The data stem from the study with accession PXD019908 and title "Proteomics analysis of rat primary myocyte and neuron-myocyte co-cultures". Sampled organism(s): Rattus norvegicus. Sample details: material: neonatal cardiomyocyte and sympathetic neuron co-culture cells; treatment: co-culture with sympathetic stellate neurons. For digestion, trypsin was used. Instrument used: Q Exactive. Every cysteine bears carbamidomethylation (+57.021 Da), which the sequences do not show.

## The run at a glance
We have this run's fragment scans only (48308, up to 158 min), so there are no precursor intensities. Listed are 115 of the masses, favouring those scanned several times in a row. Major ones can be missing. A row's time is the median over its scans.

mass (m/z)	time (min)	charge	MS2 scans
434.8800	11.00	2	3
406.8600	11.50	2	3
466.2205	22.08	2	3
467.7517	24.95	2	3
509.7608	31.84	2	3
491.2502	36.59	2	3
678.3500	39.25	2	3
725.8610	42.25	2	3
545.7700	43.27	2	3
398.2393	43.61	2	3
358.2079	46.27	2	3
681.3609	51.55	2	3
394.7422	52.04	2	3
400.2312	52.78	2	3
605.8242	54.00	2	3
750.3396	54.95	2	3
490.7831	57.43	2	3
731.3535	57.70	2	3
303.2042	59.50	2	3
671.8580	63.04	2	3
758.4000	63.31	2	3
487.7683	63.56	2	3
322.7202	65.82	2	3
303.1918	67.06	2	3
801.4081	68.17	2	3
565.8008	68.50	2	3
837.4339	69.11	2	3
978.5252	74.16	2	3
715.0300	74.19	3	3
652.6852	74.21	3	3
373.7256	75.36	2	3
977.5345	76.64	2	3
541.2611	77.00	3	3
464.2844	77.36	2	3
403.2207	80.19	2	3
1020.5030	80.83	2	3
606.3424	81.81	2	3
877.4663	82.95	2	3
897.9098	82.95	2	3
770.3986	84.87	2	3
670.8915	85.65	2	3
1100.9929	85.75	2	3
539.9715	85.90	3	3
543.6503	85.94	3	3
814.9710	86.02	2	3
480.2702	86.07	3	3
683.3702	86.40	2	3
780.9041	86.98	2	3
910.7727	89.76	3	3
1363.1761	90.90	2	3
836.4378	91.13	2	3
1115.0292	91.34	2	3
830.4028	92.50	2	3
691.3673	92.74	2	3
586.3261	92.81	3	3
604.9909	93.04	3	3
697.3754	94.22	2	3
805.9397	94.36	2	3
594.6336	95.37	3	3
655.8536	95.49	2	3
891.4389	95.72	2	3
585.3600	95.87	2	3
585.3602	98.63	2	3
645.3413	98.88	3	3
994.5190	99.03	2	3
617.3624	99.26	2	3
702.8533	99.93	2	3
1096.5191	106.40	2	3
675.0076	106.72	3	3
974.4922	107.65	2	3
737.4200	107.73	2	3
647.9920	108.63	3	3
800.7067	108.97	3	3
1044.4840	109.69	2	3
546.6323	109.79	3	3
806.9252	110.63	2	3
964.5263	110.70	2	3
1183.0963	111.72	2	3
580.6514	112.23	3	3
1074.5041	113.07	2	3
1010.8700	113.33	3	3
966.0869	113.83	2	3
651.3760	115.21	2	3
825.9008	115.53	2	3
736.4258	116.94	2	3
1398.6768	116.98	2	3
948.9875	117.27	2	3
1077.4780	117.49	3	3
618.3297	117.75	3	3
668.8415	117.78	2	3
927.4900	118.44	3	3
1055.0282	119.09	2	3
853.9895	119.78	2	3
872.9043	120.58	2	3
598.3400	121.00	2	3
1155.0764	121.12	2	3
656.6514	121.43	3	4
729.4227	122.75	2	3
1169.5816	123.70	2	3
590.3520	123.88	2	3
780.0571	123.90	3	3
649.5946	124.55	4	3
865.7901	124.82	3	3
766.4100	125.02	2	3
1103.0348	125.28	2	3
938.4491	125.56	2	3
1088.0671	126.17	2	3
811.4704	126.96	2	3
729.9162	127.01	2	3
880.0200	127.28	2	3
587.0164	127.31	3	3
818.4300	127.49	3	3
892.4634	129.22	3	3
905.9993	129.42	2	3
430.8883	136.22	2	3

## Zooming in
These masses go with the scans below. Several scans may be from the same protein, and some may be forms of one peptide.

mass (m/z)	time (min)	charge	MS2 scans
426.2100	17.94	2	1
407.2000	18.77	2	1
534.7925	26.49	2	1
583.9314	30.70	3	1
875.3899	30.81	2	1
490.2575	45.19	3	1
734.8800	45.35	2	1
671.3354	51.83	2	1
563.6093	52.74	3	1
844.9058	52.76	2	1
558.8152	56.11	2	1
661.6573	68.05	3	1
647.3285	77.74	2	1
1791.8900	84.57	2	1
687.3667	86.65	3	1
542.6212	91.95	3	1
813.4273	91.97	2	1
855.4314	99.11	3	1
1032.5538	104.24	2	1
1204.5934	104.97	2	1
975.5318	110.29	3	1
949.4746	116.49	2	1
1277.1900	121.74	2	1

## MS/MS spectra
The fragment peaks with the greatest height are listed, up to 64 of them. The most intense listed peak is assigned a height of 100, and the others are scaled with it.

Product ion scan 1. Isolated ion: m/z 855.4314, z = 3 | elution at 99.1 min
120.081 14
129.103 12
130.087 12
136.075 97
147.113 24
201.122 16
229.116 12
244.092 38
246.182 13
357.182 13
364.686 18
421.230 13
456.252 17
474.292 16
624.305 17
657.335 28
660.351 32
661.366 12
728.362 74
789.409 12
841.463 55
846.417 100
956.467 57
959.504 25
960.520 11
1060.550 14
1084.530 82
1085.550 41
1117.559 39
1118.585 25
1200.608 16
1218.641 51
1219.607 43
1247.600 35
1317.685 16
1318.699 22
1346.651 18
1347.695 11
Peak annotations: y1 = 147.113; y2 = 246.182; y4 = 474.292; y6 = 660.351; y7 = 789.409; y8 = 846.417; y9 = 959.504; y10 = 1060.550; y11 = 1117.559; y12 = 1218.641; y13 = 1317.685; b3 = 357.182; b4 = 456.252; b6 = 657.335; b7 = 728.362; b7²⁺ = 364.686; b8 = 841.463; b8²⁺ = 421.230; b9 = 956.467; b10 = 1084.530; b11 = 1247.600; b11²⁺ = 624.305; b12 = 1346.651; y1-H2O = 129.103; y1-NH3 = 130.087; y12-H2O = 1200.608; a11 = 1219.607; int. VT = 201.122; int. EV = 229.116; int. DQ = 244.092; imm(Y) = 136.075; y13 isotope = 1318.699
Peptide call: RAEVSNAIDQYVTGTIGEGEDLVK (prob. 0.99)

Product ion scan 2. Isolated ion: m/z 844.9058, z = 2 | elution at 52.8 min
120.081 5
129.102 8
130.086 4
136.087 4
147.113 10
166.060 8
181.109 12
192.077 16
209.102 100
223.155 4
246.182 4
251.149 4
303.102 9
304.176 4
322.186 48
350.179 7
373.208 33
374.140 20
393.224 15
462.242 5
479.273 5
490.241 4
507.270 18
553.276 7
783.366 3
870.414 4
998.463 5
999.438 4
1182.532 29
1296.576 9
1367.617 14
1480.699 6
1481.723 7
Peak annotations: y1 = 147.113; y2 = 246.182; y4 = 553.276; y6 = 783.366; y7 = 870.414; y9 = 998.463; y11 = 1182.532; y13 = 1367.617; y14 = 1480.699; b2 = 209.102; b3 = 322.186; b4 = 393.224; b5 = 507.270; b13 = 1296.576; y1-H2O = 129.102; y1-NH3 = 130.086; b3-H2O = 304.176; b5-NH3 = 490.241; a2 = 181.109; a5 = 479.273; int. HI-CO = 223.155; int. HI = 251.149; imm(F) = 120.081
Peptide call: AHIANPSGASTECFVK (prob. 0.99)

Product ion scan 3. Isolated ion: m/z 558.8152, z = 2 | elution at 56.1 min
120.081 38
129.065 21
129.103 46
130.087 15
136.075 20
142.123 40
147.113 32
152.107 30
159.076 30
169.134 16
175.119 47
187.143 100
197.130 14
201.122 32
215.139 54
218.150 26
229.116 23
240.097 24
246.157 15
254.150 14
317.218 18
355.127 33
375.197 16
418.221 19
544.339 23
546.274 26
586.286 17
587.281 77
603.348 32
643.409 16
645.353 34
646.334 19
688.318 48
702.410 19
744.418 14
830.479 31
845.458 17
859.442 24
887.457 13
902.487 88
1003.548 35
Peak annotations: y1 = 147.113; y2 = 218.150; y3 = 317.218; y5 = 544.339; y6 = 643.409; y8 = 845.458; y9 = 902.487; y10 = 1003.548; b2 = 215.139; y1-H2O = 129.103; y1-NH3 = 130.087; y2-NH3 = 201.122; b2-H2O = 197.130; b3-H2O = 254.150; a2 = 187.143
Peptide call: LTGSDVNLVAK (prob. 0.99)

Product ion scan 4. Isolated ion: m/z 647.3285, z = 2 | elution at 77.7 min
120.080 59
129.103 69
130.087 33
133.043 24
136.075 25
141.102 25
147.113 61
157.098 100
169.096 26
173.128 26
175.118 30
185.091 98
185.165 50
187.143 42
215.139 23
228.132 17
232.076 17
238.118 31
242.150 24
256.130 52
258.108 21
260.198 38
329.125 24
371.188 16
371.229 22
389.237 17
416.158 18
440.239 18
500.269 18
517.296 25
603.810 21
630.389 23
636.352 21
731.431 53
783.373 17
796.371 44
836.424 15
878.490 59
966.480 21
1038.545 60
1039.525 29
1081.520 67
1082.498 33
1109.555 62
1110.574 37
Peak annotations: y1 = 147.113; y2 = 260.198; y3 = 389.237; y4 = 517.296; y5 = 630.389; y6 = 731.431; y7 = 878.490; y8 = 1038.545; y9 = 1109.555; y10²⁺ = 603.810; b2 = 185.091; b3 = 256.130; b4 = 416.158; y1-H2O = 129.103; y1-NH3 = 130.087; y3-H2O = 371.229; y4-NH3 = 500.269; b3-H2O = 238.118; a2 = 157.098; a3 = 228.132; int. PA-CO = 141.102; int. PA = 169.096; int. TL-CO = 187.143; int. TL = 215.139; int. AC = 232.076; int. LQ = 242.150; int. QE = 258.108; int. PAC = 329.125; int. LQE = 371.188; imm(F) = 120.080; imm(C(cam)) = 133.043
Peptide call: SPACFTLQELK (prob. 0.99)

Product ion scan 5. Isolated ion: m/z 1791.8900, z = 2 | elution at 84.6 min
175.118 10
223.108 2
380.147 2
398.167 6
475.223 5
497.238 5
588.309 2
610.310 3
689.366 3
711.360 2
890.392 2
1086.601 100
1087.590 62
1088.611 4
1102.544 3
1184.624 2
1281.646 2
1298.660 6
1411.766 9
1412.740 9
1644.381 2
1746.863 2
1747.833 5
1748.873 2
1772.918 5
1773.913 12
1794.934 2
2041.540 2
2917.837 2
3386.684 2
Peak annotations: nothing assigned
Peptide call: no peptide assigned

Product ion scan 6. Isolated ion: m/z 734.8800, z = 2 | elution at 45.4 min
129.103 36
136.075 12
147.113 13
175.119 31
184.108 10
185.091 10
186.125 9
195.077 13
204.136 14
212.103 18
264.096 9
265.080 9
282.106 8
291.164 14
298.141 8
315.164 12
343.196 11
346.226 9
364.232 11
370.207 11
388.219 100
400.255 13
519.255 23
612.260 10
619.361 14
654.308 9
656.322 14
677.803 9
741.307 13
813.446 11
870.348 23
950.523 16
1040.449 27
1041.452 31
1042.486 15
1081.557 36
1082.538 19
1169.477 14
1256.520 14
Peak annotations: y1 = 147.113; y2 = 204.136; y3 = 291.164; y4 = 388.219; y5 = 519.255; y6 = 656.322; b2 = 186.125; b3 = 315.164; b8 = 813.446; b9 = 950.523; b10 = 1081.557; y1-H2O = 129.103; y4-H2O = 370.207; b3-NH3 = 298.141; int. PS = 185.091
Peptide call: KGEITGQVHMPSGK (prob. 0.99)

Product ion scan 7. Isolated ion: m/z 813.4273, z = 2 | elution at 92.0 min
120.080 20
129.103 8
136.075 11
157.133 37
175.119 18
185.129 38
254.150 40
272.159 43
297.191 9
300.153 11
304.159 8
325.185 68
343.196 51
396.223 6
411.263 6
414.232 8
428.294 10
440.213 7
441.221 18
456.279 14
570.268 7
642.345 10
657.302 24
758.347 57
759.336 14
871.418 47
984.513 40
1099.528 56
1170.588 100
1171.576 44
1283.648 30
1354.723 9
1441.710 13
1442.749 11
Peak annotations: y1 = 175.119; y2 = 304.159; y3 = 441.221; y4 = 570.268; y5 = 657.302; y6 = 758.347; y7 = 871.418; y8 = 984.513; y9 = 1099.528; y10 = 1170.588; y11 = 1283.648; y13 = 1441.710; b2 = 185.129; b3 = 272.159; b4 = 343.196; b5 = 456.279; b7 = 642.345; b3-H2O = 254.150; b4-H2O = 325.185; a2 = 157.133; int. IAD = 300.153
Peptide call: ALSAIADLLTSEHER (prob. 0.99)

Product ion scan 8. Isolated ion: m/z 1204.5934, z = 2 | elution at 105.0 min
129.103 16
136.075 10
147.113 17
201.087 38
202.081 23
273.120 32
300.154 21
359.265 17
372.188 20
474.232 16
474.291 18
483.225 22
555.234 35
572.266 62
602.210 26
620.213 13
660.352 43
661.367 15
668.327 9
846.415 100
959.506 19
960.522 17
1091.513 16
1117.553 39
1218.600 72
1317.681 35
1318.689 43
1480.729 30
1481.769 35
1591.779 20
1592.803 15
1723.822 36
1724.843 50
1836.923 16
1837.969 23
Relative to scan 1, this peptide measures about 156.10 Da lighter. Shared peaks include that scan's y1, y4, y6, y8, y9, y11 and y13. Moved by the same mass: scan 1's b3 to 201.087 (b2 here), b4 to 300.154 (b3 here), b7 to 572.266 (b6 here), b11 to 1091.513 (b10 here).
Peak annotations: y1 = 147.113; y3 = 359.265; y4 = 474.291; y6 = 660.352; y8 = 846.415; y9 = 959.506; y11 = 1117.553; y12 = 1218.600; y13 = 1317.681; y14 = 1480.729; y16 = 1723.822; y17 = 1836.923; b2 = 201.087; b3 = 300.154; b6 = 572.266; b10 = 1091.513; y1-H2O = 129.103; y15-NH3 = 1591.779; b5-H2O = 483.225; b6-NH3 = 555.234; b7-NH3 = 668.327; int. SN = 202.081; int. SNA = 273.120; int. VSNA = 372.188; imm(Y) = 136.075; y13 isotope = 1318.689
Peptide call: AEVSNAIDQYVTGTIGEGEDLVK (prob. 0.99)

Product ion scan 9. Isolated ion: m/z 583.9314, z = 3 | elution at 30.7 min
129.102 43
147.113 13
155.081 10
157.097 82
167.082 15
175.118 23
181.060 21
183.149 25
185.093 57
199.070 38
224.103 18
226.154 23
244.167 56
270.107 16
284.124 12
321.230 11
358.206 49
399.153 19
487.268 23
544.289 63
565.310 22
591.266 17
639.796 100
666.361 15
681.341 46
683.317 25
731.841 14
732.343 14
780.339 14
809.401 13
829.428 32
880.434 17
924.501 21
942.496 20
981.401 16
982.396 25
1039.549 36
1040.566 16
Peak annotations: y1 = 175.118; y4 = 487.268; y5 = 544.289; y6 = 681.341; y7 = 809.401; y8 = 880.434; y11²⁺ = 591.266; y12²⁺ = 639.796; y13²⁺ = 683.317; y14²⁺ = 731.841; b2-H2O = 199.070; b3-H2O = 270.107; int. PGE = 284.124; int. PGED = 399.153; y14²⁺ isotope = 732.343
Peptide call: ESAPSPGEDAQHGPQSR (prob. 0.99)

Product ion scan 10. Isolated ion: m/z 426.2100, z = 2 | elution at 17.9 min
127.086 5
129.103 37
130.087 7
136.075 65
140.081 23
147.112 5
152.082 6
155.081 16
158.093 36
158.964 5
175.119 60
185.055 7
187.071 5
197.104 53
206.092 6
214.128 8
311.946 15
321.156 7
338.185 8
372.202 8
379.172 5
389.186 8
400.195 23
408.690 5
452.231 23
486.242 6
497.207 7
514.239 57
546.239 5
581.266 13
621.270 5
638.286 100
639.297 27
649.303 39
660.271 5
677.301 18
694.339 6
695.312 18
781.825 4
Peak annotations: y1 = 175.119; y2 = 338.185; y3 = 452.231; y4 = 581.266; y5 = 638.286; b2 = 214.128; b4 = 400.195; b5 = 514.239; b6 = 677.301; y1-NH3 = 158.093; y2-NH3 = 321.156; y5-NH3 = 621.270; y6-NH3²⁺ = 389.186; b2-NH3 = 197.104; b5-NH3 = 497.207; b6-NH3 = 660.271; a4 = 372.202; a5 = 486.242; a6 = 649.303; int. GE = 187.071; imm(Y) = 136.075
Peptide call: GRGENYR (prob. 0.99)

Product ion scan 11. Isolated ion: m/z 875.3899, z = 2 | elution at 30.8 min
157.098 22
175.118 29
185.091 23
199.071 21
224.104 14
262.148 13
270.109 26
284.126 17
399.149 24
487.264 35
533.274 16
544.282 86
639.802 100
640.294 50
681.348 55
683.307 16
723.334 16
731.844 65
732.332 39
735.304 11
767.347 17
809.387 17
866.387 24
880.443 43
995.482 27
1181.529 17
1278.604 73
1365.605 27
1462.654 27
The same neutral mass as scan 9, at another charge and at about the same time. The peaks in common include that scan's y4, y5, y6, y7, y8, y12²⁺, y13²⁺ and y14²⁺.
Peak annotations: y1 = 175.118; y2 = 262.148; y4 = 487.264; y5 = 544.282; y6 = 681.348; y7 = 809.387; y8 = 880.443; y9 = 995.482; y11 = 1181.529; y12 = 1278.604; y12²⁺ = 639.802; y13 = 1365.605; y13²⁺ = 683.307; y14 = 1462.654; y14²⁺ = 731.844; y15²⁺ = 767.347; y14-NH3²⁺ = 723.334; b2-H2O = 199.071; b3-H2O = 270.109; parent-H2O²⁺ = 866.387; int. PS-CO = 157.098; int. PS = 185.091; int. PGE = 284.126; int. PGED = 399.149
Peptide call: ESAPSPGEDAQHGPQSR (prob. 0.99)

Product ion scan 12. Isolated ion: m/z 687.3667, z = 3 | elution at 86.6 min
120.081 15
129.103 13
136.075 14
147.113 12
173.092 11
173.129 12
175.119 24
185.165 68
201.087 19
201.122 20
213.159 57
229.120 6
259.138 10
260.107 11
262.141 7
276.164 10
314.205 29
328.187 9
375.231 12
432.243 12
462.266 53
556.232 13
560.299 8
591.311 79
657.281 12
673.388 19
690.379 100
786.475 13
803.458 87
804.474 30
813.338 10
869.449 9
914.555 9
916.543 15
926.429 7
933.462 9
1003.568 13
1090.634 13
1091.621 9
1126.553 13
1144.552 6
Peak annotations: y1 = 175.119; y2 = 276.164; y3 = 375.231; y4 = 462.266; y5 = 591.311; y6 = 690.379; y7 = 803.458; y8 = 916.543; y9 = 1003.568; b2 = 213.159; b3 = 314.205; b9 = 869.449; b12 = 1144.552; y2-NH3 = 259.138; b12-H2O = 1126.553; a2 = 185.165; int. VT-CO = 173.129; int. VT = 201.122; int. VE = 229.120; int. PGSANE = 556.232
Peptide call: LVTPGSANETSSILVESVTR (prob. 0.99)

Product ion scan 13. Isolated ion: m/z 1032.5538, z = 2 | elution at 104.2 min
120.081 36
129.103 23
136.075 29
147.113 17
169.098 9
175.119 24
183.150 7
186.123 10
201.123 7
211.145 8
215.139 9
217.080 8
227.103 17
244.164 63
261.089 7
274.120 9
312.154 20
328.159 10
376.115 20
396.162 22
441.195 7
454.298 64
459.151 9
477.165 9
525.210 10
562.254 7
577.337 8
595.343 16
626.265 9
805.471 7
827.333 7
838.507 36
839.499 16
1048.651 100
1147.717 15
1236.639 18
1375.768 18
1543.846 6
Peak annotations: y1 = 147.113; y2 = 244.164; y4 = 454.298; y8 = 838.507; y10 = 1048.651; y11 = 1147.717; y13 = 1375.768; b2 = 261.089; b3 = 376.115; b4 = 477.165; y1-H2O = 129.103; b4-H2O = 459.151; int. PL-CO = 183.150; int. SL = 201.123; int. PL = 211.145; int. TL = 215.139; int. DT = 217.080; int. VNN = 328.159; int. PLPSSL = 595.343
Peptide call: MEDTLVNNVPLPSSLPLPK (prob. 0.99)

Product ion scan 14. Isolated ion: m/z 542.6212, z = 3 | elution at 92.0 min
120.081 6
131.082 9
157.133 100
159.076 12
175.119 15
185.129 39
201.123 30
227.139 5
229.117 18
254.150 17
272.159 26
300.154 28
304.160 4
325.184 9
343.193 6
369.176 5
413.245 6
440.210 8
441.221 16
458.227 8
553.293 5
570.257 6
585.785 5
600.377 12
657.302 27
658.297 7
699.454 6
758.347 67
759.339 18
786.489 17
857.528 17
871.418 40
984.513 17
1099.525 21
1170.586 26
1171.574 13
The same neutral mass as scan 7, in a different charge state and at about the same time. Recurring here: that scan's y3, y4, y5, y6, y7, y8, y9 and y10.
Peak annotations: y1 = 175.119; y2 = 304.160; y3 = 441.221; y4 = 570.257; y5 = 657.302; y6 = 758.347; y7 = 871.418; y8 = 984.513; y9 = 1099.525; y10 = 1170.586; y10²⁺ = 585.785; b2 = 185.129; b3 = 272.159; b4 = 343.193; b3-H2O = 254.150; b4-H2O = 325.184; a2 = 157.133; int. SA-CO = 131.082; int. SA = 159.076; int. LS = 201.123; int. DL = 229.117; int. IAD = 300.154
Peptide call: ALSAIADLLTSEHER (prob. 0.99)

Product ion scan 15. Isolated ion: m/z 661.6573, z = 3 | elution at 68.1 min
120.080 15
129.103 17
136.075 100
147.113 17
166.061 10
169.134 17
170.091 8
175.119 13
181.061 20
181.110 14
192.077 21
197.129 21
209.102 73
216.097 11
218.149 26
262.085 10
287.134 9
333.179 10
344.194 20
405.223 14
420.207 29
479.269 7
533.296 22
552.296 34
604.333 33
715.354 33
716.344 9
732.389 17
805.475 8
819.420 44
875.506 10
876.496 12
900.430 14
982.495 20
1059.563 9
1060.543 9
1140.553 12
Peak annotations: y1 = 147.113; y2 = 218.149; y3 = 333.179; y4 = 420.207; y5 = 533.296; y6 = 604.333; y7 = 732.389; y8 = 819.420; y9 = 982.495; y11 = 1140.553; y13²⁺ = 716.344; b2 = 209.102; b4 = 405.223; b5 = 552.296; b6 = 715.354; b8 = 900.430; y1-H2O = 129.103; a2 = 181.110; int. PV-CO = 169.134; int. PV = 197.129; int. SQ = 216.097; int. QGT = 287.134; int. PVF = 344.194; imm(F) = 120.080; imm(Y) = 136.075
Peptide call: AHPVFYQGTYSQALSDAK (prob. 0.99)

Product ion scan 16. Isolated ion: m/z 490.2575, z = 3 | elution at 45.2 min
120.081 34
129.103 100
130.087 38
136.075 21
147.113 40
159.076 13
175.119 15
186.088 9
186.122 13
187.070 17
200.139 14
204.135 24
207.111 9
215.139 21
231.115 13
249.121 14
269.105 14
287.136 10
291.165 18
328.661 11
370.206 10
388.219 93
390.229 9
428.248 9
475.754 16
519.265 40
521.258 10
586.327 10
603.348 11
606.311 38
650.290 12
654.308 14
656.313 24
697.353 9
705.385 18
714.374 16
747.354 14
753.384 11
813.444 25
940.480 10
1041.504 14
Same neutral mass as scan 6, at another charge and at about the same time. Shared peaks include that scan's b2, b8, y1, y2, y3, y4, y5 and y6.
Peak annotations: y1 = 147.113; y2 = 204.135; y3 = 291.165; y4 = 388.219; y5 = 519.265; y6 = 656.313; y6²⁺ = 328.661; y9 = 940.480; y10 = 1041.504; y10²⁺ = 521.258; b2 = 186.122; b4 = 428.248; b6 = 586.327; b7 = 714.374; b8 = 813.444; b9²⁺ = 475.754; y1-H2O = 129.103; y1-NH3 = 130.087; y4-H2O = 370.206; b7-NH3 = 697.353; int. TG = 159.076; int. GQ = 186.088; int. GE = 187.070; int. IT = 215.139; int. HM = 269.105; int. TGQ = 287.136
Peptide call: KGEITGQVHMPSGK (prob. 0.99)

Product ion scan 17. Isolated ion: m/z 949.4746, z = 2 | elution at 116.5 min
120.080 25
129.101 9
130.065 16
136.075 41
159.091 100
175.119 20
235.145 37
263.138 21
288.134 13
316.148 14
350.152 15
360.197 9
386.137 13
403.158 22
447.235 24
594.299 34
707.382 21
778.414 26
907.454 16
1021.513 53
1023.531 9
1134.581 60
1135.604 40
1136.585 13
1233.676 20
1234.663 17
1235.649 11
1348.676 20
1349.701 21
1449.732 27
Peak annotations: y1 = 175.119; y3 = 360.197; y4 = 447.235; y5 = 594.299; y6 = 707.382; y7 = 778.414; y8 = 907.454; y9 = 1021.513; y10 = 1134.581; y11 = 1233.676; y12 = 1348.676; y13 = 1449.732; b2 = 263.138; a2 = 235.145; int. WT = 288.134; int. TDV = 316.148; int. YW = 350.152; int. WTD = 403.158; imm(F) = 120.080; imm(Y) = 136.075; imm(W) = 159.091
Peptide call: VYWTDVLNEAIFSANR (prob. 0.99)

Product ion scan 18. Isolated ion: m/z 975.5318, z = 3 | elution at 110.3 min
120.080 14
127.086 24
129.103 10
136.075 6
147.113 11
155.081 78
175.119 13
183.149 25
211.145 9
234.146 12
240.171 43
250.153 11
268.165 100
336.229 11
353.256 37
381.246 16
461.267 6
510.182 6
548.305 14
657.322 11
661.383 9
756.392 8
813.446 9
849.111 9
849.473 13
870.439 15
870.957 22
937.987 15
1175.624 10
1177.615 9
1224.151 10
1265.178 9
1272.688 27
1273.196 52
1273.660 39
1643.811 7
Peak annotations: y1 = 147.113; y2 = 234.146; y4 = 461.267; y5 = 548.305; y6 = 661.383; y20²⁺ = 1175.624; y21²⁺ = 1224.151; y22²⁺ = 1272.688; b2 = 155.081; b3 = 268.165; b4 = 381.246; y1-H2O = 129.103; b3-H2O = 250.153; a2 = 127.086; a3 = 240.171; a4 = 353.256; int. PI-CO = 183.149; int. PI = 211.145; int. PPESFV = 657.322; imm(F) = 120.080; imm(Y) = 136.075; y22²⁺ isotope = 1273.196
Peptide call: GPILPPESFVVLYRPNQDQILSNLSK (prob. 0.90)

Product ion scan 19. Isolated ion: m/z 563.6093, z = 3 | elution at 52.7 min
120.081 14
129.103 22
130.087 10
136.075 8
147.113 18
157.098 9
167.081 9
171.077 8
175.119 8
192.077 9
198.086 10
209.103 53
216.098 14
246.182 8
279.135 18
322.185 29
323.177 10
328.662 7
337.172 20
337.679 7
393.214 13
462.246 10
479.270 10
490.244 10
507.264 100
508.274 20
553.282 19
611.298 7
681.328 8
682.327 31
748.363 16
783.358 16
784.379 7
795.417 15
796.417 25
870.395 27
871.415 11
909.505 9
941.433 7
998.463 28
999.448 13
Same neutral mass as scan 2, at another charge and at about the same time. Recurring here: that scan's b3, b5, y1, y2, y4, y6, y7 and y9.
Peak annotations: y1 = 147.113; y2 = 246.182; y4 = 553.282; y5 = 682.327; y6 = 783.358; y7 = 870.395; y8 = 941.433; y9 = 998.463; b2 = 209.103; b3 = 322.185; b5 = 507.264; b8 = 748.363; y1-H2O = 129.103; y1-NH3 = 130.087; b5-NH3 = 490.244; b7-H2O²⁺ = 337.172; a5 = 479.270; int. SGA-H2O = 198.086; int. SGA = 216.098; imm(F) = 120.081
Peptide call: AHIANPSGASTECFVK (prob. 0.90)

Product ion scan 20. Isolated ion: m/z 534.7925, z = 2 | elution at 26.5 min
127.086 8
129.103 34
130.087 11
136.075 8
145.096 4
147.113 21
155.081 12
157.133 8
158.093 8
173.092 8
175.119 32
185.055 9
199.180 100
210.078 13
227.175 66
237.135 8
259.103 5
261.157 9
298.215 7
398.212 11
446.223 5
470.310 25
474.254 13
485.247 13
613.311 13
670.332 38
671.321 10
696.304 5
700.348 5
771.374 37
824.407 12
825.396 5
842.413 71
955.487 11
Peak annotations: y1 = 147.113; y2 = 261.157; y3 = 398.212; y4 = 485.247; y6 = 613.311; y7 = 670.332; y8 = 771.374; y9 = 842.413; y10 = 955.487; b2 = 227.175; b3 = 298.215; y1-H2O = 129.103; y1-NH3 = 130.087; y9-H2O = 824.407; y9-NH3 = 825.396; a2 = 199.180; int. AT-CO = 145.096; int. AT-H2O = 155.081; int. AT = 173.092
Peptide call: ILATGGASHNK (prob. 0.99)

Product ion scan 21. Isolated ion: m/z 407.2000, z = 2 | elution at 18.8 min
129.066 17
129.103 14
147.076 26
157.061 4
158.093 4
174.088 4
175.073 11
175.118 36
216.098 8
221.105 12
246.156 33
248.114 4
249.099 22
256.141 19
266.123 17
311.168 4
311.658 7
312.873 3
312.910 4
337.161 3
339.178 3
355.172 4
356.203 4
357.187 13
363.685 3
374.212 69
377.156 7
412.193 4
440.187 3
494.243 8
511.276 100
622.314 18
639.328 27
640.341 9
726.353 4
Peak annotations: y1 = 175.118; y2 = 246.156; b2 = 266.123; y1-NH3 = 158.093; b2-H2O = 248.114; b2-NH3 = 249.099; b3-NH3 = 377.156; int. HQSS = 440.187
Peptide call: QHQSSAR (prob. 0.50)

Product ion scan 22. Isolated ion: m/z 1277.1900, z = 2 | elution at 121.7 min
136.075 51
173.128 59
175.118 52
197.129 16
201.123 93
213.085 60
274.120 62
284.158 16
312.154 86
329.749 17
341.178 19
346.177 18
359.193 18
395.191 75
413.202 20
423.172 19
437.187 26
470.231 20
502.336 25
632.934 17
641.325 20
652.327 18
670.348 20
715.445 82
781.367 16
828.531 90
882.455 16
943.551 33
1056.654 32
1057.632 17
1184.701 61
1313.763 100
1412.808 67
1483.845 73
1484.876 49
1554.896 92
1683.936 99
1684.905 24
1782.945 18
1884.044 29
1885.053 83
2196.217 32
Peak annotations: y1 = 175.118; y4 = 502.336; y7 = 715.445; y8 = 828.531; y9 = 943.551; y10 = 1056.654; y11 = 1184.701; y12 = 1313.763; y13 = 1412.808; y14 = 1483.845; y15 = 1554.896; y16 = 1683.936; y18 = 1884.044; b2 = 201.123; b4 = 359.193; b7 = 670.348; b4-H2O = 341.178; b7-H2O = 652.327; a2 = 173.128; int. PD = 213.085; int. PDV = 312.154; int. PDVT = 413.202
Peptide call: TVASPDVTVEAAVEQIDIGGVTLLR (prob. 0.99)

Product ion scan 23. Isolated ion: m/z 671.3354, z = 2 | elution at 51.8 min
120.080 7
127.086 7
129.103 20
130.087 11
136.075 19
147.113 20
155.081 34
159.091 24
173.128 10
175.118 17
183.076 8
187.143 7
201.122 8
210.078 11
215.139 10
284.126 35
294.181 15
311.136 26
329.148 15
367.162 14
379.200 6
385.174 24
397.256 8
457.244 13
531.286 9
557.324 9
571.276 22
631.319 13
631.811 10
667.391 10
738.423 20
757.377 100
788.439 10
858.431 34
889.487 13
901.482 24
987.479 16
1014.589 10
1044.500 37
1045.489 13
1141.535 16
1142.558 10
Peak annotations: y1 = 175.118; y4 = 531.286; y6 = 757.377; y6²⁺ = 379.200; y7 = 858.431; y8 = 987.479; y9 = 1044.500; y10 = 1141.535; y10²⁺ = 571.276; b2 = 201.122; a2 = 173.128; int. PGE = 284.126
Peptide call: LSPGETPEENLR (prob. 0.99)
Further peaks fit a co-eluting peptide: EAQLYAAQAHLK, charge 2, m/z 671.86; its peaks: y1 = 147.113; y3 = 397.256; y6 = 667.391; y7 = 738.423; y8 = 901.482

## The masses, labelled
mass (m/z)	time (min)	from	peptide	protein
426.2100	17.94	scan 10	GRGENYR	Plg
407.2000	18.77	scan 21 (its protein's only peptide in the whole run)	QHQSSAR (only a guess)	Hipk2, if the peptide is right (rests on one peptide)
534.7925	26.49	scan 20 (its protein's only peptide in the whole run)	ILATGGASHNK	Xylb (rests on one peptide)
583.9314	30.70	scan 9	ESAPSPGEDAQHGPQSR	Pcolce
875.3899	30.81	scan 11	ESAPSPGEDAQHGPQSR	Pcolce
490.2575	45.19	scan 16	KGEITGQVHMPSGK	Flnb
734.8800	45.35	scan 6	KGEITGQVHMPSGK	Flnb
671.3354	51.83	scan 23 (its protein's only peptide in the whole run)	LSPGETPEENLR	Ppp1r18 (rests on one peptide)
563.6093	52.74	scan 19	AHIANPSGASTECFVK	Flnb
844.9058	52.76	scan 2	AHIANPSGASTECFVK	Flnb
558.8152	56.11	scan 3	LTGSDVNLVAK	Ldlr
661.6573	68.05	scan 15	AHPVFYQGTYSQALSDAK	Faf2
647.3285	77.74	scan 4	SPACFTLQELK	Rangap1
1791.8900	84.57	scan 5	unlabelled	-
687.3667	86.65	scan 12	LVTPGSANETSSILVESVTR	Flnb
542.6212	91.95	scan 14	ALSAIADLLTSEHER	Ctnnd1
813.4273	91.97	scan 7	ALSAIADLLTSEHER	Ctnnd1
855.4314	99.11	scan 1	RAEVSNAIDQYVTGTIGEGEDLVK	Atic
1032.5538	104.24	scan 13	MEDTLVNNVPLPSSLPLPK	Prrc2c
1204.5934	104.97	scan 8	AEVSNAIDQYVTGTIGEGEDLVK	Atic
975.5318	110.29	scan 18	GPILPPESFVVLYRPNQDQILSNLSK	Pcolce
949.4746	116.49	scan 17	VYWTDVLNEAIFSANR	Ldlr
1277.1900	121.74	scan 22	TVASPDVTVEAAVEQIDIGGVTLLR	Atic

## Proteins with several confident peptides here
- Scans 1, 8 and 22: 3 peptides of Bifunctional purine biosynthesis protein ATIC (Atic, O35567). These scans cover residues 109-133 and 484-507 of its 592 residues.
- Scans 2, 6, 12, 16 and 19: 3 peptides of Filamin B (Flnb, A0A0G2JXT8). These scans cover residues 1268-1283, 1757-1770 and 2476-2495 of its 2602 residues.
- Scans 3 and 17: 2 peptides of Low-density lipoprotein receptor (Ldlr, P35952). These scans cover residues 618-644 of its 879 residues.
- Scans 9, 11 and 18: 2 peptides of Procollagen C-endopeptidase enhancer 1 (Pcolce, O08628). These scans cover residues 280-296 and 432-457 of its 468 residues.